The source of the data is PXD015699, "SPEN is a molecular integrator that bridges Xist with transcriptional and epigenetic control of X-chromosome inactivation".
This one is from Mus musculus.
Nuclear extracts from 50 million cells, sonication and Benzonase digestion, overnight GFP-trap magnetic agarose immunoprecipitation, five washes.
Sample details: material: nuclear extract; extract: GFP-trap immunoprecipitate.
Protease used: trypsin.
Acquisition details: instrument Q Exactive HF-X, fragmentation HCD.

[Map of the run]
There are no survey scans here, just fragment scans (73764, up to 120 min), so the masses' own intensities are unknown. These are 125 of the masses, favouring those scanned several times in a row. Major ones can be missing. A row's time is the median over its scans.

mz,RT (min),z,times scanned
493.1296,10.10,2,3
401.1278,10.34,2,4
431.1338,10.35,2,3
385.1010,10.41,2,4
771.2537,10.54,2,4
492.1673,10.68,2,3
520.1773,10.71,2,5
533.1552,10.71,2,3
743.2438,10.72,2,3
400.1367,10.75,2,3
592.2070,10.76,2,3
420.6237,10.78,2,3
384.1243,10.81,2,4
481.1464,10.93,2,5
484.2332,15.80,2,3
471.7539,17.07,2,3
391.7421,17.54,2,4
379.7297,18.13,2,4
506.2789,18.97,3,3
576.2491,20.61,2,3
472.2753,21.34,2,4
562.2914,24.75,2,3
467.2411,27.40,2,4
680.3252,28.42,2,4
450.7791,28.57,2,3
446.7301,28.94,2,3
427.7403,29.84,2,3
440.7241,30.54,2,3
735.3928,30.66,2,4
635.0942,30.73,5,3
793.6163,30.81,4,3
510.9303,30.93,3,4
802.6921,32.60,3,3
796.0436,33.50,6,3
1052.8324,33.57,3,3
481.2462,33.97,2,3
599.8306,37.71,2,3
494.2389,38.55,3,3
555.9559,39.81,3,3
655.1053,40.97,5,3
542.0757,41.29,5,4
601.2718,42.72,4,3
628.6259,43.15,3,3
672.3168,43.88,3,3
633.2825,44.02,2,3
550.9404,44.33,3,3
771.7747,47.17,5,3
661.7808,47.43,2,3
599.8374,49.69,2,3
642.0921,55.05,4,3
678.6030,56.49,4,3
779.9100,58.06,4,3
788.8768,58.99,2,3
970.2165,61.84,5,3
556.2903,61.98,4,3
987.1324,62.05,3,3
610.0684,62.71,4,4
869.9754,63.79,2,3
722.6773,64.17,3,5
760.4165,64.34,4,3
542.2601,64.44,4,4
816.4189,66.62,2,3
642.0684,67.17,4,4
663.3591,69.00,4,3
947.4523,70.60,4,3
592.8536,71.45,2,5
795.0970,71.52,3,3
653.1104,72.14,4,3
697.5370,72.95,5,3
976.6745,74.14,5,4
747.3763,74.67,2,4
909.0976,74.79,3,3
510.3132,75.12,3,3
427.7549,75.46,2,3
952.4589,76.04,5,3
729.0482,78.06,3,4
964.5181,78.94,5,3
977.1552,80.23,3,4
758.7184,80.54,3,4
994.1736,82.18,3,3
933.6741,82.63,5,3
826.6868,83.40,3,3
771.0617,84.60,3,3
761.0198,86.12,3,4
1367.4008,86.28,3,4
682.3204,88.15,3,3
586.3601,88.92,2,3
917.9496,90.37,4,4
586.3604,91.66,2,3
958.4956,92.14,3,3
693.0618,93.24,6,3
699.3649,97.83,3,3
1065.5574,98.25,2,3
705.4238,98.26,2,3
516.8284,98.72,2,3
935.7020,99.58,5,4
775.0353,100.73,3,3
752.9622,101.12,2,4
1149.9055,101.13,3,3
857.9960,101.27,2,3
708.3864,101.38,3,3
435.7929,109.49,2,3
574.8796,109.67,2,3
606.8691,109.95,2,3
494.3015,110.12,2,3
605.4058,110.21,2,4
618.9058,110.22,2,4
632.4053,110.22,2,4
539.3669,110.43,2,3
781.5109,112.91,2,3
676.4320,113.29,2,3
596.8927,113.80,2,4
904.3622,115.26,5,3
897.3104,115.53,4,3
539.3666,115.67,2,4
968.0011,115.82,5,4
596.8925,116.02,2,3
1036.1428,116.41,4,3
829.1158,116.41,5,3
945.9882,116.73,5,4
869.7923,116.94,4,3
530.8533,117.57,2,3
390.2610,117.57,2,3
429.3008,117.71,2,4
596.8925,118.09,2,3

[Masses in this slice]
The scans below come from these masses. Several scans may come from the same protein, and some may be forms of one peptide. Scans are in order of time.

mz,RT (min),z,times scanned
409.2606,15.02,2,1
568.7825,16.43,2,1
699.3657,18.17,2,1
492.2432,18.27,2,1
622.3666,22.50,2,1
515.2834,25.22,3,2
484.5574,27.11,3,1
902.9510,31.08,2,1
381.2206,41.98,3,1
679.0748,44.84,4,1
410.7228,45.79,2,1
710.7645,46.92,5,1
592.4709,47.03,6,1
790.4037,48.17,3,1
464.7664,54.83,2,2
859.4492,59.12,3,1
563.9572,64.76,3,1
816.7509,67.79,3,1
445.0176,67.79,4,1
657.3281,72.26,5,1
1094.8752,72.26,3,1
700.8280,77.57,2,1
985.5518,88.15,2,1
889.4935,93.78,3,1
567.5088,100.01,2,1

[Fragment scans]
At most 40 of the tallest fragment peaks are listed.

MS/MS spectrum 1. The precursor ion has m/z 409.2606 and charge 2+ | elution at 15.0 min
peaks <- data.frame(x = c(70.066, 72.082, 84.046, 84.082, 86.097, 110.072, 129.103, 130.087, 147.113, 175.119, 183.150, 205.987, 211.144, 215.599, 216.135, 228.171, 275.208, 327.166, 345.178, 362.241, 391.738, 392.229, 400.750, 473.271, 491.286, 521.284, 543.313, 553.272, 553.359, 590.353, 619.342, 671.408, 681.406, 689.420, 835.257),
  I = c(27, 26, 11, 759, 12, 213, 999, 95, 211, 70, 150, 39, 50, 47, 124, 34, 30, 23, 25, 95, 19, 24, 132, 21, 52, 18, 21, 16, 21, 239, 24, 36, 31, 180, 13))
Peak annotations: 147.113 y_1 +K, 275.208 y_2 +K, 362.241 y_3 +S, 491.286 y_4 +E, 590.353 y_5 +V, 689.420 y_6 +V, 228.171 b_2 +KV, 543.313 b_5 +VES, 671.408 b_6 +K, 129.103 y_1-18, 130.087 y_1-17, 473.271 y_4-18, 211.144 b_2-17, 400.750 prec-17^2, 327.166 int(ESK-18), 345.178 int(ESK), 72.082 V immonium, 84.046 E-18 immonium, 84.082 K-17 immonium
Rank 1: KVVESKK
Confidence: secure
Could also be: none found
From: DNA topoisomerase 1 (Top1, Q04750)

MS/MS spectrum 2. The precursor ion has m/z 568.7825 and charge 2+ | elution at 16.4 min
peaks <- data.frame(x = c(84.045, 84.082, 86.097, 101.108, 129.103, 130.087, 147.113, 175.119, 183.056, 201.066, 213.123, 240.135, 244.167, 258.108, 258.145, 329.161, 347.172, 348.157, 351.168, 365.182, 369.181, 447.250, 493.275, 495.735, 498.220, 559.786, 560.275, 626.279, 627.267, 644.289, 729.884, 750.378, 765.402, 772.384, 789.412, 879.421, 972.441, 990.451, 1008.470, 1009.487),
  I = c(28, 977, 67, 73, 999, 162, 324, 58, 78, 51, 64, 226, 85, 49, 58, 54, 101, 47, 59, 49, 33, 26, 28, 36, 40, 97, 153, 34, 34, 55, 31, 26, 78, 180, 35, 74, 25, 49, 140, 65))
Peak annotations: 147.113 y_1 +K, 365.182 y_2 +W[+31.9898], 493.275 y_3 +K, 750.378 y_5 +EQ, 879.421 y_6 +E, 1008.470 y_7 +E, 258.145 b_2 +KE, 644.289 b_5 +EEQ, 772.384 b_6 +K, 990.451 b_7 +W[+31.9898], 495.735 b_7^2, 129.103 y_1-18, 130.087 y_1-17, 347.172 y_2-18, 348.157 y_2-17, 240.135 b_2-18, 369.181 b_3-18, 498.220 b_4-18, 626.279 b_5-18, 627.267 b_5-17, 972.441 b_7-18, 101.108 a_1, 560.275 prec-17^2, 258.108 int(EQ), 84.045 E-18 immonium, 84.082 K-17 immonium
Rank 1: KEEEQKW[+31.9898]K
Confidence: probable
Could also be: none found
From: DNA topoisomerase 1 (Top1, Q04750)

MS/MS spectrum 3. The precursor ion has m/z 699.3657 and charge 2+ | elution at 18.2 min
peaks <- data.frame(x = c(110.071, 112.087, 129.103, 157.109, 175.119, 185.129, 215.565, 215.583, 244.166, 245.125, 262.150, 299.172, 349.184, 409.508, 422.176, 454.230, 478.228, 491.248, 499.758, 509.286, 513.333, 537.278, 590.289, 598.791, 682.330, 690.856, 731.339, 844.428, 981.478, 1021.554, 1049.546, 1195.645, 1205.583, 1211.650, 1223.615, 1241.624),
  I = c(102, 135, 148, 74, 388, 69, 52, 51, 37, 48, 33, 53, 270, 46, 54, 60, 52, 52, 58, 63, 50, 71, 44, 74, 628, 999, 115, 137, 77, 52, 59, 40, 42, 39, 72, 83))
Peak annotations: 175.119 y_1 +R, 262.150 y_2 +S, 349.184 y_3 +S, 478.228 y_4 +E, 499.758 y_8^2, 185.129 b_2 +IA, 299.172 b_3 +N, 537.278 b_5 +TH, 1049.546 b_9, 1223.615 b_11 +SS, 157.109 y_1-18, 245.125 y_2-17, 731.339 y_6-17, 844.428 y_7-17, 981.478 y_8-17, 491.248 y_8-17^2, 598.791 y_10-17^2, 509.286 a_5, 1021.554 a_9, 690.856 prec-17^2, 110.071 H immonium, 112.087 R-17 immonium
Rank 1: IANTHLNRESSR
Confidence: secure
Could also be: none found
From: Kinesin-like protein KIF23 (Kif23, E9Q5G3)

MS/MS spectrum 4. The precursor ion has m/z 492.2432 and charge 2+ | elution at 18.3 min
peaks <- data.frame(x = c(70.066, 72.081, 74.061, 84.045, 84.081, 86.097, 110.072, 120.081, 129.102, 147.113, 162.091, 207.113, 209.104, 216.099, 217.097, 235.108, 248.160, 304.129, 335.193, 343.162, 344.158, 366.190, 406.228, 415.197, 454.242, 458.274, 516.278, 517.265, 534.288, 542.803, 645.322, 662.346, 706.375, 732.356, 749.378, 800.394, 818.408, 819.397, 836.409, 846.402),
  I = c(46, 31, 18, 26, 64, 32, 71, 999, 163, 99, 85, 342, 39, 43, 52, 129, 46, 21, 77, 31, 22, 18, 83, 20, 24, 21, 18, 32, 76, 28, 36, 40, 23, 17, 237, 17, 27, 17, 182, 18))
Peak annotations: 147.113 y_1 +K, 248.160 y_2 +T, 335.193 y_3 +S, 406.228 y_4 +A, 534.288 y_5 +Q, 662.346 y_6 +Q, 749.378 y_7 +S, 836.409 y_8 +S, 235.108 b_2 +FS, 129.102 y_1-18, 516.278 y_5-18, 517.265 y_5-17, 645.322 y_6-17, 732.356 y_7-17, 366.190 y_7-18^2, 217.097 b_2-18, 304.129 b_3-18, 207.113 a_2, 216.099 int(SQ), 344.158 int(SQQ), 415.197 int(SQQA), 74.061 T immonium, 84.045 Q-17 immonium, 84.081 K-17 immonium, 120.081 F immonium
Rank 1: FSSQQASTK
Confidence: secure
Could also be: none found
From: PC4 and SFRS1-interacting protein (Psip1, Q99JF8)

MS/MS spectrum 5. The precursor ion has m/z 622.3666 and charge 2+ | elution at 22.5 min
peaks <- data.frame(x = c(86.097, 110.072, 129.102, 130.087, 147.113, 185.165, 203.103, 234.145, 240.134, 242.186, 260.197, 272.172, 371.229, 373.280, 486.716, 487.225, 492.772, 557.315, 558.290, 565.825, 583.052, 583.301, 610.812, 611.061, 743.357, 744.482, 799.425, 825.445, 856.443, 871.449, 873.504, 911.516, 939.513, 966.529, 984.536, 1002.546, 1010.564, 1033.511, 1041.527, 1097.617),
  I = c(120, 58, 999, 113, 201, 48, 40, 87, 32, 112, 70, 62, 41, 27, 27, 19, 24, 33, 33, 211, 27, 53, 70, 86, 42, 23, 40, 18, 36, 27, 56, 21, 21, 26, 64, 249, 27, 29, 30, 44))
Peak annotations: 147.113 y_1 +K, 260.197 y_2 +L, 373.280 y_3 +L, 873.504 y_7, 1002.546 y_8 +E, 565.825 y_9^2 +K, 242.186 b_2 +IK, 371.229 b_3 +E, 743.357 b_6 +ENE, 871.449 b_7 +K, 984.536 b_8 +L, 492.772 b_8^2, 1097.617 b_9 +L, 129.102 y_1-18, 130.087 y_1-17, 557.315 y_9-17^2, 966.529 b_8-18, 86.097 L/I immonium
Rank 1: IKEENEKLLK
Confidence: secure
Could also be: none found
From: DNA topoisomerase 1 (Top1, Q04750)

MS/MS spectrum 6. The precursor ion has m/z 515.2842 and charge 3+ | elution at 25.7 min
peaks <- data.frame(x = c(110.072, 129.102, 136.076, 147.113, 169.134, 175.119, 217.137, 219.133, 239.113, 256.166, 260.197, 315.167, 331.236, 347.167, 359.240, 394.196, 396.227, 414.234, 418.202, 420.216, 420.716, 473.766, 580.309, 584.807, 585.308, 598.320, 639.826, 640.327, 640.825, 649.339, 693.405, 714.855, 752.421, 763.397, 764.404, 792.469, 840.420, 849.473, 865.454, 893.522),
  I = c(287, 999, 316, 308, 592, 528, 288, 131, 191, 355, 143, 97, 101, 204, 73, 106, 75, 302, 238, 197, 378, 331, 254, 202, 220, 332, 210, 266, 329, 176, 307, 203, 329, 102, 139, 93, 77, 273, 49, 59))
Peak annotations: 147.113 y_1 +K, 752.421 y_6, 849.473 y_7 +P, 473.766 y_8^2 +P, 315.167 b_3 +DAK, 414.234 b_4 +V, 598.320 b_6 +PS, 129.102 y_1-18, 396.227 b_4-18, 580.309 b_6-18, 110.072 H immonium
Rank 1: DAKVPSPPPGHKWK
Confidence: probable
Could also be: none found
From: DNA topoisomerase 1 (Top1, Q04750)

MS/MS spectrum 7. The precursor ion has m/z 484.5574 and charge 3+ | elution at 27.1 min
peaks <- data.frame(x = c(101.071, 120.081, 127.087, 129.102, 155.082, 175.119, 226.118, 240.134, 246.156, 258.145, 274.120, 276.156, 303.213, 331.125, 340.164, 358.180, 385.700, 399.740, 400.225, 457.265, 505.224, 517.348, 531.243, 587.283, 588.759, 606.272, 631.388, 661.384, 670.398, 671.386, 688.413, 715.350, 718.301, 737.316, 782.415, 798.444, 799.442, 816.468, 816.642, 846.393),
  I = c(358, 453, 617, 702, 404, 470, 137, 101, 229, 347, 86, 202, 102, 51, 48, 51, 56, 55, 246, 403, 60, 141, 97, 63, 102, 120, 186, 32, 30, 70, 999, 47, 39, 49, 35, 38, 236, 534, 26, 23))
Peak annotations: 276.156 y_2 +EK, 505.224 y_4 +ND, 606.272 y_5 +T, 737.316 y_6 +M, 715.350 b_5, 358.180 b_5^2, 846.393 b_6 +M, 531.243 b_8^2 +TN, 588.759 b_9^2 +D, 129.102 y_1-18, 258.145 y_2-18, 274.120 a_2
Rank 1: DWRKEMTNDEK
Confidence: probable
Could also be: none found
From: DNA topoisomerase 1 (Top1, Q04750)

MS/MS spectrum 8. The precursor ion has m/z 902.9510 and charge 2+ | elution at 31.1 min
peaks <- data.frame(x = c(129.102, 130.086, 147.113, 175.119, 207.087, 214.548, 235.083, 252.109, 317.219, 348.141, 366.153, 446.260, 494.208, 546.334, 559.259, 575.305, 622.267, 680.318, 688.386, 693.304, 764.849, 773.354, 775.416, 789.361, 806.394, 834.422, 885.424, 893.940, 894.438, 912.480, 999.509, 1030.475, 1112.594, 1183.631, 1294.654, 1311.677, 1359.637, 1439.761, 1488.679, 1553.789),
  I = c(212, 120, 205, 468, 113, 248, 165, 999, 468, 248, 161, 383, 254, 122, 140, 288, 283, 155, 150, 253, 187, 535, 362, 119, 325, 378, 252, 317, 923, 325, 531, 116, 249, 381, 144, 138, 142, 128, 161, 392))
Peak annotations: 147.113 y_1 +K, 317.219 y_3 +GL, 446.260 y_4 +E, 575.305 y_5 +E, 688.386 y_6 +I, 775.416 y_7 +S, 912.480 y_8 +H, 999.509 y_9 +S, 1112.594 y_10 +L, 1183.631 y_11 +A, 1311.677 y_12 +Q, 1439.761 y_13 +Q, 1553.789 y_14 +N, 834.422 y_15^2 +N, 252.109 b_2 +HN, 366.153 b_3 +N, 494.208 b_4 +Q, 622.267 b_5 +Q, 693.304 b_6 +A, 806.394 b_7 +L, 1030.475 b_9 +SH, 559.259 b_10^2 +S, 1359.637 b_12 +IE, 680.318 b_12^2, 1488.679 b_13 +E, 773.354 b_14^2 +G, 129.102 y_1-18, 130.086 y_1-17, 1294.654 y_12-17, 235.083 b_2-17, 348.141 b_3-18, 789.361 b_7-17, 764.849 b_14-17^2, 893.940 prec-18^2, 894.438 prec-17^2
Rank 1: HNNQQALSHSIEEGLK
Confidence: secure
Could also be: none found
From: E3 ubiquitin-protein ligase RING2 (Rnf2, Q9CQJ4)

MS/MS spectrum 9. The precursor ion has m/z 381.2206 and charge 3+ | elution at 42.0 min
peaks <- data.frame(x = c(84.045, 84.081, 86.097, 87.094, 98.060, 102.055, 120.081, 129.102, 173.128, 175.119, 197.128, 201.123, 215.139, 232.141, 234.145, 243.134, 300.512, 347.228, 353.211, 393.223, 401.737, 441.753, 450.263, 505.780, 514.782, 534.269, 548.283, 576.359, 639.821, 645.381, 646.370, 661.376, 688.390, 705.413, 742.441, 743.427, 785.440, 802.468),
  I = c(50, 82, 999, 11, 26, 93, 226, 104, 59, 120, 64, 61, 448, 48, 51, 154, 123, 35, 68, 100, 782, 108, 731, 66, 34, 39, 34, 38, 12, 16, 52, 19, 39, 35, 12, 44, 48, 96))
Peak annotations: 175.119 y_1 +R, 232.141 y_2 +G, 705.413 y_6, 353.211 y_6^2, 802.468 y_7 +P, 401.737 y_7^2, 450.263 y_8^2 +P, 300.512 y_8^3, 514.782 y_9^2 +E, 243.134 b_2 +IE, 688.390 y_6-17, 785.440 y_7-17, 393.223 y_7-17^2, 441.753 y_8-17^2, 505.780 y_9-18^2, 215.139 a_2, 84.045 E-18 immonium, 86.097 L/I immonium, 102.055 E immonium, 120.081 F immonium
Rank 1: IEPPGLFRGR
Confidence: secure
Could also be: none found
From: DNA topoisomerase 1 (Top1, Q04750)

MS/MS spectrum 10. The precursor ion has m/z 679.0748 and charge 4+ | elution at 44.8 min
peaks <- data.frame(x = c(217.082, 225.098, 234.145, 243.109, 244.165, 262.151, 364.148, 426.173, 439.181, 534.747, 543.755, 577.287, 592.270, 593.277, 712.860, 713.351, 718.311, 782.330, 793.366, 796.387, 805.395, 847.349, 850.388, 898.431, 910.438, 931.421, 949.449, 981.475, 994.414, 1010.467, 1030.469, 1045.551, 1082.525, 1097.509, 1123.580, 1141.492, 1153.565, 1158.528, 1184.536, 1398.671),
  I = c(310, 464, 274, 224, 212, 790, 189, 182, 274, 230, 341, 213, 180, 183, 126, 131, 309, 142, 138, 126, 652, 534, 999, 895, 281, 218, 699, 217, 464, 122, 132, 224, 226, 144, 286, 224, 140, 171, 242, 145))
Peak annotations: 244.165 y_2 +PK, 910.438 y_8, 981.475 y_9 +A, 1082.525 y_10 +T, 1153.565 y_11 +A, 577.287 y_11^2, 712.860 y_14^2 +VTA, 1030.469 b_9, 1158.528 b_11 +AG, 593.277 y_5-17, 805.395 y_7-18, 898.431 y_18-17^2, 1184.536 y_23-17^2, 1141.492 b_11-17
Rank 1: AEKQVDTEEAGMVTAATASNVKAS[+79.9663]PK
Confidence: favoured
Could also be: AEKQVDTEEAGMVTAATAS[+79.9663]NVKASPK, outside chance
From: PC4 and SFRS1-interacting protein (Psip1, Q99JF8)

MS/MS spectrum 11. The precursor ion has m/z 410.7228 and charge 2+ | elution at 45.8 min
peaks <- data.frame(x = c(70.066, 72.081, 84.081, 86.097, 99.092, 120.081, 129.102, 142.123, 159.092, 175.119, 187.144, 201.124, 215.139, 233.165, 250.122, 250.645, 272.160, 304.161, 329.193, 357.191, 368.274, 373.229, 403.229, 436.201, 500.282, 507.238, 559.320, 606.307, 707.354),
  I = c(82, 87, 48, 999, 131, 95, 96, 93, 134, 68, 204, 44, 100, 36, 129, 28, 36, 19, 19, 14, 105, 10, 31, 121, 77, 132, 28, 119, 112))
Peak annotations: 250.122 y_2 +CK, 436.201 y_3 +W, 507.238 y_4 +A, 606.307 y_5 +V, 707.354 y_6 +T, 215.139 b_2 +IT, 129.102 y_1-18, 187.144 a_2, 201.124 int(TV), 272.160 int(TVA), 357.191 int(VAW), 72.081 V immonium, 84.081 K-17 immonium, 86.097 L/I immonium, 159.092 W immonium
Rank 1: ITVAWCK
Confidence: secure
Could also be: none found
From: DNA topoisomerase 1 (Top1, Q04750)

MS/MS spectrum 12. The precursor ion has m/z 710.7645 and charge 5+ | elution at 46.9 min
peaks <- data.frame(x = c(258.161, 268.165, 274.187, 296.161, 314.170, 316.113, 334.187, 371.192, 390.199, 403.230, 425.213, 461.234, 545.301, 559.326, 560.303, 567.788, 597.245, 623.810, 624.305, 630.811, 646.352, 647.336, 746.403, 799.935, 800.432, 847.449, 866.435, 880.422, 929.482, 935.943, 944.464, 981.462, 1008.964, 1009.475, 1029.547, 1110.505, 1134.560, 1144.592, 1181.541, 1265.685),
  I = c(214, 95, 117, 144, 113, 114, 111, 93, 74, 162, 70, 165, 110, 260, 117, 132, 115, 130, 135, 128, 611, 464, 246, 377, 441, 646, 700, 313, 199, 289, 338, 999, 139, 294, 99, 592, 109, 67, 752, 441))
Peak annotations: 390.199 y_3 +NEK, 461.234 y_4 +A, 560.303 y_5 +V, 647.336 y_6 +S, 746.403 y_7 +V, 847.449 y_8 +T, 1265.685 y_12, 799.935 y_15^2 +PHV, 929.482 y_17^2 +MQ, 1029.547 y_19^2 +TV, 1144.592 y_21^2 +TE, 1134.560 b_10, 567.788 b_10^2, 258.161 a_2, 334.187 int(PHV), 800.432 y_15^2 M+1
Rank 1: WVDHKPASNVQTETVMQPHVPHAITVSVANEK
Confidence: probable
Could also be: none found
From: Kinesin-like protein KIF23 (Kif23, E9Q5G3)

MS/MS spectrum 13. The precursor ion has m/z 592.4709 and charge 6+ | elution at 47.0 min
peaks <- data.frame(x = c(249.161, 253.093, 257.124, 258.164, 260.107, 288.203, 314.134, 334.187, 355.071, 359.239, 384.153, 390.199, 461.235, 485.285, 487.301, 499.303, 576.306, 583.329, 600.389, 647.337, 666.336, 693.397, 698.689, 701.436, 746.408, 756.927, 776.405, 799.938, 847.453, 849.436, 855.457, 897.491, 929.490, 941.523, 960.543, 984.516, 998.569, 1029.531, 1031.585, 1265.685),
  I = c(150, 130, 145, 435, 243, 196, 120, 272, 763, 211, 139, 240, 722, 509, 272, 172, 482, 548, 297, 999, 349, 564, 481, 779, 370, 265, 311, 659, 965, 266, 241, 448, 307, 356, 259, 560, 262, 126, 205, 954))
The same neutral mass as scan 12, at another charge and at about the same time. Shared peaks include scan 12's y_4, y_6, y_7, y_8, y_12, y_15^2, y_17^2 and y_19^2.
Peak annotations: 390.199 y_3 +NEK, 461.235 y_4 +A, 647.337 y_6 +SV, 746.408 y_7 +V, 847.453 y_8 +T, 960.543 y_9 +I, 1031.585 y_10 +A, 1265.685 y_12 +PH, 799.938 y_15^2 +PHV, 576.306 y_16^3 +Q, 929.490 y_17^2 +M, 1029.531 y_19^2 +TV, 666.336 b_5, 855.457 y_16-17^2, 258.164 a_2, 253.093 int(DH), 260.107 int(MQ), 334.187 int(PHV)
Rank 1: WVDHKPASNVQTETVMQPHVPHAITVSVANEK
Confidence: probable
Could also be: none found
From: Kinesin-like protein KIF23 (Kif23, E9Q5G3)

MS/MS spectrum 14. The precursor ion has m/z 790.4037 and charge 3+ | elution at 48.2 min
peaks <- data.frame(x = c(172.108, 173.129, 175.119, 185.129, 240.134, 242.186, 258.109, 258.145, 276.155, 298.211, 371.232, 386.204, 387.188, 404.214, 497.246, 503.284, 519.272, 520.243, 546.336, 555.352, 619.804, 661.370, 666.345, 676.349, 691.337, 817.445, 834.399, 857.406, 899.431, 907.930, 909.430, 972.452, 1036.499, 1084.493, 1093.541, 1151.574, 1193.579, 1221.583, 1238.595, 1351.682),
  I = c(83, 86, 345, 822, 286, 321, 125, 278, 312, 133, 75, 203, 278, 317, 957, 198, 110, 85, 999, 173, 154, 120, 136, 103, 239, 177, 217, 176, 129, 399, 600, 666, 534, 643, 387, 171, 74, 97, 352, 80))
Peak annotations: 276.155 y_2 +EK, 404.214 y_3 +Q, 503.284 y_4 +V, 666.345 y_5 +Y, 909.430 y_7 +EN, 1151.574 y_9 +NK, 1238.595 y_10 +S, 619.804 y_10^2, 1351.682 y_11 +L, 676.349 y_11^2, 834.399 y_14^2 +DNS, 907.930 y_15^2 +F, 972.452 y_16^2 +E, 1036.499 y_17^2 +K, 691.337 y_17^3, 185.129 b_2 +AL, 298.211 b_3 +L, 555.352 b_5 +KE, 817.445 b_7 +FD, 258.145 y_2-18, 386.204 y_3-18, 387.188 y_3-17, 1221.583 y_10-17, 242.186 int(LK), 258.109 int(QE), 371.232 int(LKE), 520.243 int(KEFD)
Rank 1: ALLKEFDNSLSNKENYVQEK
Confidence: secure
Could also be: none found
From: Kinesin-like protein KIF23 (Kif23, E9Q5G3)

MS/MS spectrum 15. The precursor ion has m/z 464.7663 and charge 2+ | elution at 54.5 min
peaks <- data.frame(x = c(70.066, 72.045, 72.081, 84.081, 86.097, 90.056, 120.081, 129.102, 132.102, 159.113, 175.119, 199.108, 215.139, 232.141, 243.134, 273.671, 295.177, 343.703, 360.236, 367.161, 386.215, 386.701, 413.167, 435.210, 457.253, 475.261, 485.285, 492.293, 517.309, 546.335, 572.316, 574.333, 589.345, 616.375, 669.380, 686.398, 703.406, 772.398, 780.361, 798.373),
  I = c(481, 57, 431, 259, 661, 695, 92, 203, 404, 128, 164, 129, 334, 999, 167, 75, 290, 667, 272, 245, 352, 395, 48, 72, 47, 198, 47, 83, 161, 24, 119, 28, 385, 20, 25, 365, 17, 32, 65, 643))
Against scan 9, this peptide measures about 213.12 Da lighter. Shared peaks include that scan's b_2 and y_1. Moved by the same mass, divided by the ion's charge: scan 9's y_6 to 492.293 (y_4 here), y_7 to 589.345 (y_5 here), y_7^2 to 295.177 (y_5^2 here), y_8^2 to 343.703 (y_6^2 here).
Peak annotations: 175.119 y_1 +R, 492.293 y_4 +GLF, 589.345 y_5 +P, 295.177 y_5^2, 686.398 y_6 +P, 343.703 y_6^2, 243.134 b_2 +IE, 475.261 y_4-17, 572.316 y_5-17, 215.139 a_2, 70.066 P immonium, 86.097 L/I immonium, 120.081 F immonium
Rank 1: IEPPGLFR
Confidence: probable
Could also be: none found
From: DNA topoisomerase 1 (Top1, Q04750)

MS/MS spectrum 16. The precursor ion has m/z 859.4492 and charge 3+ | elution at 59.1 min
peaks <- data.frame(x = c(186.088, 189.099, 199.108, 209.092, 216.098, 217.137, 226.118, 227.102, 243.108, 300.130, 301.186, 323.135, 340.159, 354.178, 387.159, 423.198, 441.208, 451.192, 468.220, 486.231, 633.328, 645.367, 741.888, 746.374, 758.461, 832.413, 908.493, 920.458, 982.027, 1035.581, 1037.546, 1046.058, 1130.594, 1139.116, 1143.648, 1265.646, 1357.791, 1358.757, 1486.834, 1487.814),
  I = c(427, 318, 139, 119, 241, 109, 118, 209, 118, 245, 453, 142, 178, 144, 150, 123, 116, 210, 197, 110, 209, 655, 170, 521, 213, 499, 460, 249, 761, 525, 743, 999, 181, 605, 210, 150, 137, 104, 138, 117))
Peak annotations: 645.367 y_6, 758.461 y_7 +L, 1143.648 y_10 +KQE, 1357.791 y_12 +TL, 1486.834 y_13 +E, 908.493 y_16^2 +TDI, 982.027 y_17^2 +F, 1046.058 y_18^2 +Q, 1139.116 y_20^2 +SV, 300.130 b_4, 387.159 b_5 +S, 486.231 b_6 +V, 1037.546 y_18-17^2, 1130.594 y_20-17^2, 468.220 b_6-18, 186.088 int(GQ), 199.108 int(PT), 216.098 int(QS), 243.108 int(GGQ)
Rank 1: GGGQSVQFTDIETLKQELPTGSRK
Confidence: probable
Could also be: none found
From: Kinesin-like protein KIF23 (Kif23, E9Q5G3)

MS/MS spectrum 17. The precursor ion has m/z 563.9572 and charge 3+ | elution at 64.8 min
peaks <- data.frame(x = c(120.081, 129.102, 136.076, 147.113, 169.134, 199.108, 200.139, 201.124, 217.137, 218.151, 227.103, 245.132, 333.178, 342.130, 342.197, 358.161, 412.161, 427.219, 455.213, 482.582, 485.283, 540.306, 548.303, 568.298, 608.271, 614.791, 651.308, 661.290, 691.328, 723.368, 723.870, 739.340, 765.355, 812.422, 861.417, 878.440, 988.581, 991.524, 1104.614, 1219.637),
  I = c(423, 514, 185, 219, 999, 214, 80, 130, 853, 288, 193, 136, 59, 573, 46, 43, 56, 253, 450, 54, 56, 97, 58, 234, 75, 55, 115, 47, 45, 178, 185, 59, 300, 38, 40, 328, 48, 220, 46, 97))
Peak annotations: 147.113 y_1 +K, 218.151 y_2 +A, 333.178 y_3 +D, 548.303 y_5 +SK, 651.308 y_6 +C, 765.355 y_7 +N, 878.440 y_8 +I, 991.524 y_9 +I, 1104.614 y_10 +I, 1219.637 y_11 +D, 723.368 y_13^2 +PE, 482.582 y_13^3, 245.132 b_2 +IM, 812.422 b_7, 129.102 y_1-18, 200.139 y_2-18, 201.124 y_2-17, 861.417 y_8-17, 217.137 a_2, 342.130 int(PED), 358.161 int(EDI), 455.213 int(PEDI), 568.298 int(PEDII), 723.870 y_13^2 M+1
Rank 1: IMPEDIIINCSKDAK
Confidence: secure
Could also be: none found
From: DNA topoisomerase 1 (Top1, Q04750)

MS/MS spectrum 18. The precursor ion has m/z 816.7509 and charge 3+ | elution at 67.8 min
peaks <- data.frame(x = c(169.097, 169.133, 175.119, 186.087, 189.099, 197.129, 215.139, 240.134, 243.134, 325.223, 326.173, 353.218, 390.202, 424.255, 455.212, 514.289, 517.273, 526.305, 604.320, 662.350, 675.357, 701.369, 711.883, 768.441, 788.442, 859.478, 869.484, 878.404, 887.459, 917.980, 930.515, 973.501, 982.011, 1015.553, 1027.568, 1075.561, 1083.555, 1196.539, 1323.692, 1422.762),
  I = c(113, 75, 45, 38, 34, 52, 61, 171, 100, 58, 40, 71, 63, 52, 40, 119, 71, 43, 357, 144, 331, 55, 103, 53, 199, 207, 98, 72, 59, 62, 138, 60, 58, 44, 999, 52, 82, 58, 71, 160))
Compared with scan 16, this peptide measures about 128.09 Da lighter. Shifted by that mass, divided by the ion's charge: scan 16's y_6 to 517.273 (y_5 here), y_10 to 1015.553 (y_9 here), y_17^2 to 917.980 (y_16^2 here), y_18^2 to 982.011 (y_17^2 here).
Peak annotations: 175.119 y_1 +R, 517.273 y_5, 887.459 y_8 +QEL, 1015.553 y_9 +K, 917.980 y_16^2, 982.011 y_17^2 +Q, 973.501 y_17-17^2
Rank 1: GGGQSVQFTDIETLKQELPTGSR
Confidence: probable
Could also be: none found
From: Kinesin-like protein KIF23 (Kif23, E9Q5G3)

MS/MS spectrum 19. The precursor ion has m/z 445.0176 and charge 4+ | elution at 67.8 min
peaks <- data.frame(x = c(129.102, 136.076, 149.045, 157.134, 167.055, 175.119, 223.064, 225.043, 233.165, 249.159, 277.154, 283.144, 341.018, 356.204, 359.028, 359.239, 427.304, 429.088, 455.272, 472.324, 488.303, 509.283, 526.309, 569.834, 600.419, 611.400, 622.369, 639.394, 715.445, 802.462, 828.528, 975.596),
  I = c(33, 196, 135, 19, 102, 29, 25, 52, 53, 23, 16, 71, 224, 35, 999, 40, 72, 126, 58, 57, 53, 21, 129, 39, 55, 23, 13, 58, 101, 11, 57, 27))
Peak annotations: 175.119 y_1 +R, 359.239 y_3 +AL, 472.324 y_4 +L, 600.419 y_5 +K, 715.445 y_6 +D, 828.528 y_7 +I, 975.596 y_8 +F, 488.303 y_8^2, 569.834 y_9^2 +Y, 356.204 b_3 +QRA, 455.272 b_4 +V, 526.309 b_5 +A, 639.394 b_6 +L, 802.462 b_7 +Y, 509.283 b_5-17, 622.369 b_6-17, 611.400 a_6, 136.076 Y immonium
Rank 1: QRAVALYFIDKLALR
Confidence: secure
Could also be: none found
From: DNA topoisomerase 1 (Top1, Q04750)

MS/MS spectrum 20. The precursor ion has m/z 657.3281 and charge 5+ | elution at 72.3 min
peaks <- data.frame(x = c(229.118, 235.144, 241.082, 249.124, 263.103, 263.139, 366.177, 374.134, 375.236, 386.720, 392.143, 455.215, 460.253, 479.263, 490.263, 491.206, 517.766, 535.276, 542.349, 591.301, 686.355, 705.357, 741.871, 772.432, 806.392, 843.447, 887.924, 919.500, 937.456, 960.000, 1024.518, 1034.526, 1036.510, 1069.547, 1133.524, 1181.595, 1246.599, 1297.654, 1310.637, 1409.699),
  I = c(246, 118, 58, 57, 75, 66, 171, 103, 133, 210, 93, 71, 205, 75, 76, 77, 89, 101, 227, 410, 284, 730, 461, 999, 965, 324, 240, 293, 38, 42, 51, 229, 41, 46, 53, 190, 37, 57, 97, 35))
Peak annotations: 375.236 y_3 +SIR, 490.263 y_4 +D, 772.432 y_7 +PGK, 386.720 y_7^2, 919.500 y_8 +F, 460.253 y_8^2, 1034.526 y_9 +D, 517.766 y_9^2, 1181.595 y_10 +F, 591.301 y_10^2, 1310.637 y_11 +E, 1409.699 y_12 +V, 705.357 y_12^2, 229.118 b_2 +VE, 366.177 b_3 +H, 479.263 b_4 +I, 843.447 b_7 +NLH, 1069.547 b_9 +PE, 535.276 b_9^2, 1297.654 b_11 +LD, 741.871 b_13^2 +GQ, 806.392 b_14^2 +E, 887.924 b_15^2 +Y, 937.456 b_16^2 +V, 235.144 int(YV-28), 263.103 int(FD), 263.139 int(YV), 374.134 int(EFD-18), 392.143 int(EFD), 455.215 int(PELD)
Rank 1: VEHINLHPELDGQEYVVEFDFPGKDSIR
Confidence: secure
Could also be: none found
From: DNA topoisomerase 1 (Top1, Q04750)

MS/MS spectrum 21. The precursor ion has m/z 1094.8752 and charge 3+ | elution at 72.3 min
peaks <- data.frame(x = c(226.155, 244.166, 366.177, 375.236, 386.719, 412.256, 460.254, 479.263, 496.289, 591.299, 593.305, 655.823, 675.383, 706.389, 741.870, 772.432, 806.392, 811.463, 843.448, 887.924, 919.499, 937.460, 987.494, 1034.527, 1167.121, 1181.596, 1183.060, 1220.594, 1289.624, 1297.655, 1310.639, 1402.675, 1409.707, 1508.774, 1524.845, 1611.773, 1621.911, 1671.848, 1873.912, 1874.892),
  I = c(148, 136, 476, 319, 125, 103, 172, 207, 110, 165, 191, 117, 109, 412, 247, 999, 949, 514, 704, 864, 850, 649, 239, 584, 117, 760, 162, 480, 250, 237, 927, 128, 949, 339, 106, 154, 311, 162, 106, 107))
Same neutral mass as scan 20, at another charge and at about the same time. Shared peaks include scan 20's y_7^2, y_8, y_8^2, y_9, y_10, y_10^2, y_11 and y_12.
Peak annotations: 375.236 y_3 +SIR, 675.383 y_6 +GKD, 772.432 y_7 +P, 386.719 y_7^2, 919.499 y_8 +F, 460.254 y_8^2, 1034.527 y_9 +D, 1181.596 y_10 +F, 591.299 y_10^2, 1310.639 y_11 +E, 655.823 y_11^2, 1409.707 y_12 +V, 1508.774 y_13 +V, 1671.848 y_14 +Y, 1220.594 y_21^2, 1402.675 y_24^2 +NLH, 366.177 b_3 +VEH, 479.263 b_4 +I, 593.305 b_5 +N, 706.389 b_6 +L, 843.448 b_7 +H, 1297.655 b_11, 741.870 b_13^2 +GQ, 1611.773 b_14 +E, 806.392 b_14^2, 887.924 b_15^2 +Y, 1873.912 b_16 +V, 937.460 b_16^2
Rank 1: VEHINLHPELDGQEYVVEFDFPGKDSIR
Confidence: secure
Could also be: none found
From: DNA topoisomerase 1 (Top1, Q04750)

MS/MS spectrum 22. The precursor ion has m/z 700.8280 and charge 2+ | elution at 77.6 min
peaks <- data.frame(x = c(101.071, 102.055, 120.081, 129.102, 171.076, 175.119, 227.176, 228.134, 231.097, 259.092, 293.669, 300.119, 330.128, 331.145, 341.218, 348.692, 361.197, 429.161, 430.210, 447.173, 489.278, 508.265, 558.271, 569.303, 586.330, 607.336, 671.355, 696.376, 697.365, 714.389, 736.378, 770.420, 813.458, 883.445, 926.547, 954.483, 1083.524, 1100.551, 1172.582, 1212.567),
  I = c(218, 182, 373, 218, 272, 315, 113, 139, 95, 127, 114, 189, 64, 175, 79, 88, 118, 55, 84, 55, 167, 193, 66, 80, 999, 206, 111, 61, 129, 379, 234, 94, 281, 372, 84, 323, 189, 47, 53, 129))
Peak annotations: 175.119 y_1 +R, 361.197 y_2 +W, 508.265 y_3 +F, 607.336 y_4 +V, 736.378 y_5 +E, 883.445 y_6 +F, 954.483 y_7 +A, 1083.524 y_8 +E, 1212.567 y_9 +E, 447.173 b_4, 171.076 b_2-18, 300.119 b_3-18, 429.161 b_4-18, 231.097 int(TE), 259.092 int(EE), 330.128 int(EEA), 102.055 E immonium, 120.081 F immonium
Rank 1: STEEAFEVFWR
Confidence: secure
Could also be: none found
From: Kinesin-like protein KIF23 (Kif23, E9Q5G3)

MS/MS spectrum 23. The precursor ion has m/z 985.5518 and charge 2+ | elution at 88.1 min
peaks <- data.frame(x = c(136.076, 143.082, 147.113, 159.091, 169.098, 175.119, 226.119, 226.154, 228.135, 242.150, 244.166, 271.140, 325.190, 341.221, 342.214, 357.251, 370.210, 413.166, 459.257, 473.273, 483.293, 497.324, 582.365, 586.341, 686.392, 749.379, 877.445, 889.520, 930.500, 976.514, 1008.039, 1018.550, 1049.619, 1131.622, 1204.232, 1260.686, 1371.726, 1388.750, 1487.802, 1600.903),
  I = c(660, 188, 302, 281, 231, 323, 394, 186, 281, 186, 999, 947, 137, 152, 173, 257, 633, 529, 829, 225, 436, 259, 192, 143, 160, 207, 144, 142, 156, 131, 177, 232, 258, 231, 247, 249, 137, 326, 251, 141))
Peak annotations: 147.113 y_1 +K, 244.166 y_2 +P, 357.251 y_3 +L, 889.520 y_7, 1018.550 y_8 +E, 1260.686 y_10 +EL, 1388.750 y_11 +Q, 1487.802 y_12 +V, 1600.903 y_13 +L, 143.082 b_2 +AA, 271.140 b_3 +Q, 370.210 b_4 +V, 483.293 b_5 +L, 582.365 b_6 +V, 226.154 y_2-18, 1371.726 y_11-17, 342.214 a_4, 228.135 int(QV), 242.150 int(QL), 341.221 int(QVL), 136.076 Y immonium
Rank 1: AAQVLVQELEQYQLLPK
Confidence: secure
Could also be: none found
From: Bromodomain and WD repeat-containing protein 1 (Brwd1, Q921C3)

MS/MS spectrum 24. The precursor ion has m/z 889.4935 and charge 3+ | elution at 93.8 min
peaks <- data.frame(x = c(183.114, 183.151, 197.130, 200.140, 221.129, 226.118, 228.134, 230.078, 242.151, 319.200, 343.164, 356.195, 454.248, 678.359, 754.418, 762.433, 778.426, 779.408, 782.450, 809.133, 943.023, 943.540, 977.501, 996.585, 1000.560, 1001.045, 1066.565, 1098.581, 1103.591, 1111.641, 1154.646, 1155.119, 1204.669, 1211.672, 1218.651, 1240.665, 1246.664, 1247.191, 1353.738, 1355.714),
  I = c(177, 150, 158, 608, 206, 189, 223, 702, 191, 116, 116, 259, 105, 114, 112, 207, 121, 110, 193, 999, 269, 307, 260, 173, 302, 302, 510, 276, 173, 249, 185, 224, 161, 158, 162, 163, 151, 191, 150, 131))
Peak annotations: 782.450 y_6, 1240.665 y_10, 1353.738 y_11 +I, 454.248 b_8^2, 1103.591 b_10 +PV, 778.426 b_14^2, 943.023 b_17^2 +SEL, 1246.664 b_22^2, 1111.641 y_19-18^2
Rank 1: [+42.0106]-AEPSPARRPVPLIESELYFLIAR
Confidence: probable
Could also be: none found
From: Bromodomain and WD repeat-containing protein 1 (Brwd1, Q921C3)

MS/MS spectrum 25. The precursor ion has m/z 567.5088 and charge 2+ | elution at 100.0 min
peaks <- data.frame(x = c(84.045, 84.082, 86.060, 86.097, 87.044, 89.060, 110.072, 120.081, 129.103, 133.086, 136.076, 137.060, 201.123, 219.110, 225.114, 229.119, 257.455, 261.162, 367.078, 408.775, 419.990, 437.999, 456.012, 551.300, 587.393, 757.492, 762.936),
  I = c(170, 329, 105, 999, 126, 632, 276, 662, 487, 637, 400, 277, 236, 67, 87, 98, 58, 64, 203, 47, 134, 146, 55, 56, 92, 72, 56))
Peak annotations: nothing assigned
Rank 1: unidentified

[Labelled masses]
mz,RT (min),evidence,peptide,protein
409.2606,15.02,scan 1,KVVESKK,Top1
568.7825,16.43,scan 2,KEEEQKW[+31.9898]K,Top1
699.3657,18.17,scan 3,IANTHLNRESSR,Kif23
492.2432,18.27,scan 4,FSSQQASTK,Psip1
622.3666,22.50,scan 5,IKEENEKLLK,Top1
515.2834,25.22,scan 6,DAKVPSPPPGHKWK,Top1
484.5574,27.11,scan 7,DWRKEMTNDEK,Top1
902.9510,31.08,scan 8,HNNQQALSHSIEEGLK,Rnf2
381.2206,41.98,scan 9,IEPPGLFRGR,Top1
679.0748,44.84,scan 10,AEKQVDTEEAGMVTAATASNVKAS[+79.9663]PK (site uncertain),Psip1
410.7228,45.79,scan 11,ITVAWCK,Top1
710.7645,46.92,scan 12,WVDHKPASNVQTETVMQPHVPHAITVSVANEK,Kif23
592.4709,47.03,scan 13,WVDHKPASNVQTETVMQPHVPHAITVSVANEK,Kif23
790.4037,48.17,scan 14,ALLKEFDNSLSNKENYVQEK,Kif23
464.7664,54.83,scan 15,IEPPGLFR,Top1
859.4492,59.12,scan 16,GGGQSVQFTDIETLKQELPTGSRK,Kif23
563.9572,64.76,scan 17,IMPEDIIINCSKDAK,Top1
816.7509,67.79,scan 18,GGGQSVQFTDIETLKQELPTGSR,Kif23
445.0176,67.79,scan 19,QRAVALYFIDKLALR,Top1
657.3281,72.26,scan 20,VEHINLHPELDGQEYVVEFDFPGKDSIR,Top1
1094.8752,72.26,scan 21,VEHINLHPELDGQEYVVEFDFPGKDSIR,Top1
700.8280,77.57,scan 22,STEEAFEVFWR,Kif23
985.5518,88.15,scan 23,AAQVLVQELEQYQLLPK,Brwd1
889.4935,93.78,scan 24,[+42.0106]-AEPSPARRPVPLIESELYFLIAR,Brwd1
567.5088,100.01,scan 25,unassigned,-

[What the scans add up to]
- Scans 1, 2, 5, 6, 7, 9, 11, 15, 17, 19, 20 and 21: 11 peptides of DNA topoisomerase 1 (Top1, Q04750). These scans cover residues 199-206, 283-293, 329-338, 357-366, 379-404, 476-490, 511-538, 684-690 and 730-736 of its 767 residues.
- Scans 3, 12, 13, 14, 16, 18 and 22: 6 peptides of Kinesin-like protein KIF23 (Kif23, E9Q5G3). These scans cover residues 272-282, 289-300, 525-544, 812-843 and 878-901 of its 953 residues.
- Scans 4 and 10: 2 peptides of PC4 and SFRS1-interacting protein (Psip1, Q99JF8). These scans cover residues 92-100 and 153-178 of its 528 residues.
- Scans 23 and 24: 2 peptides of Bromodomain and WD repeat-containing protein 1 (Brwd1, Q921C3). These scans cover residues 2-24 and 34-50 of its 2304 residues.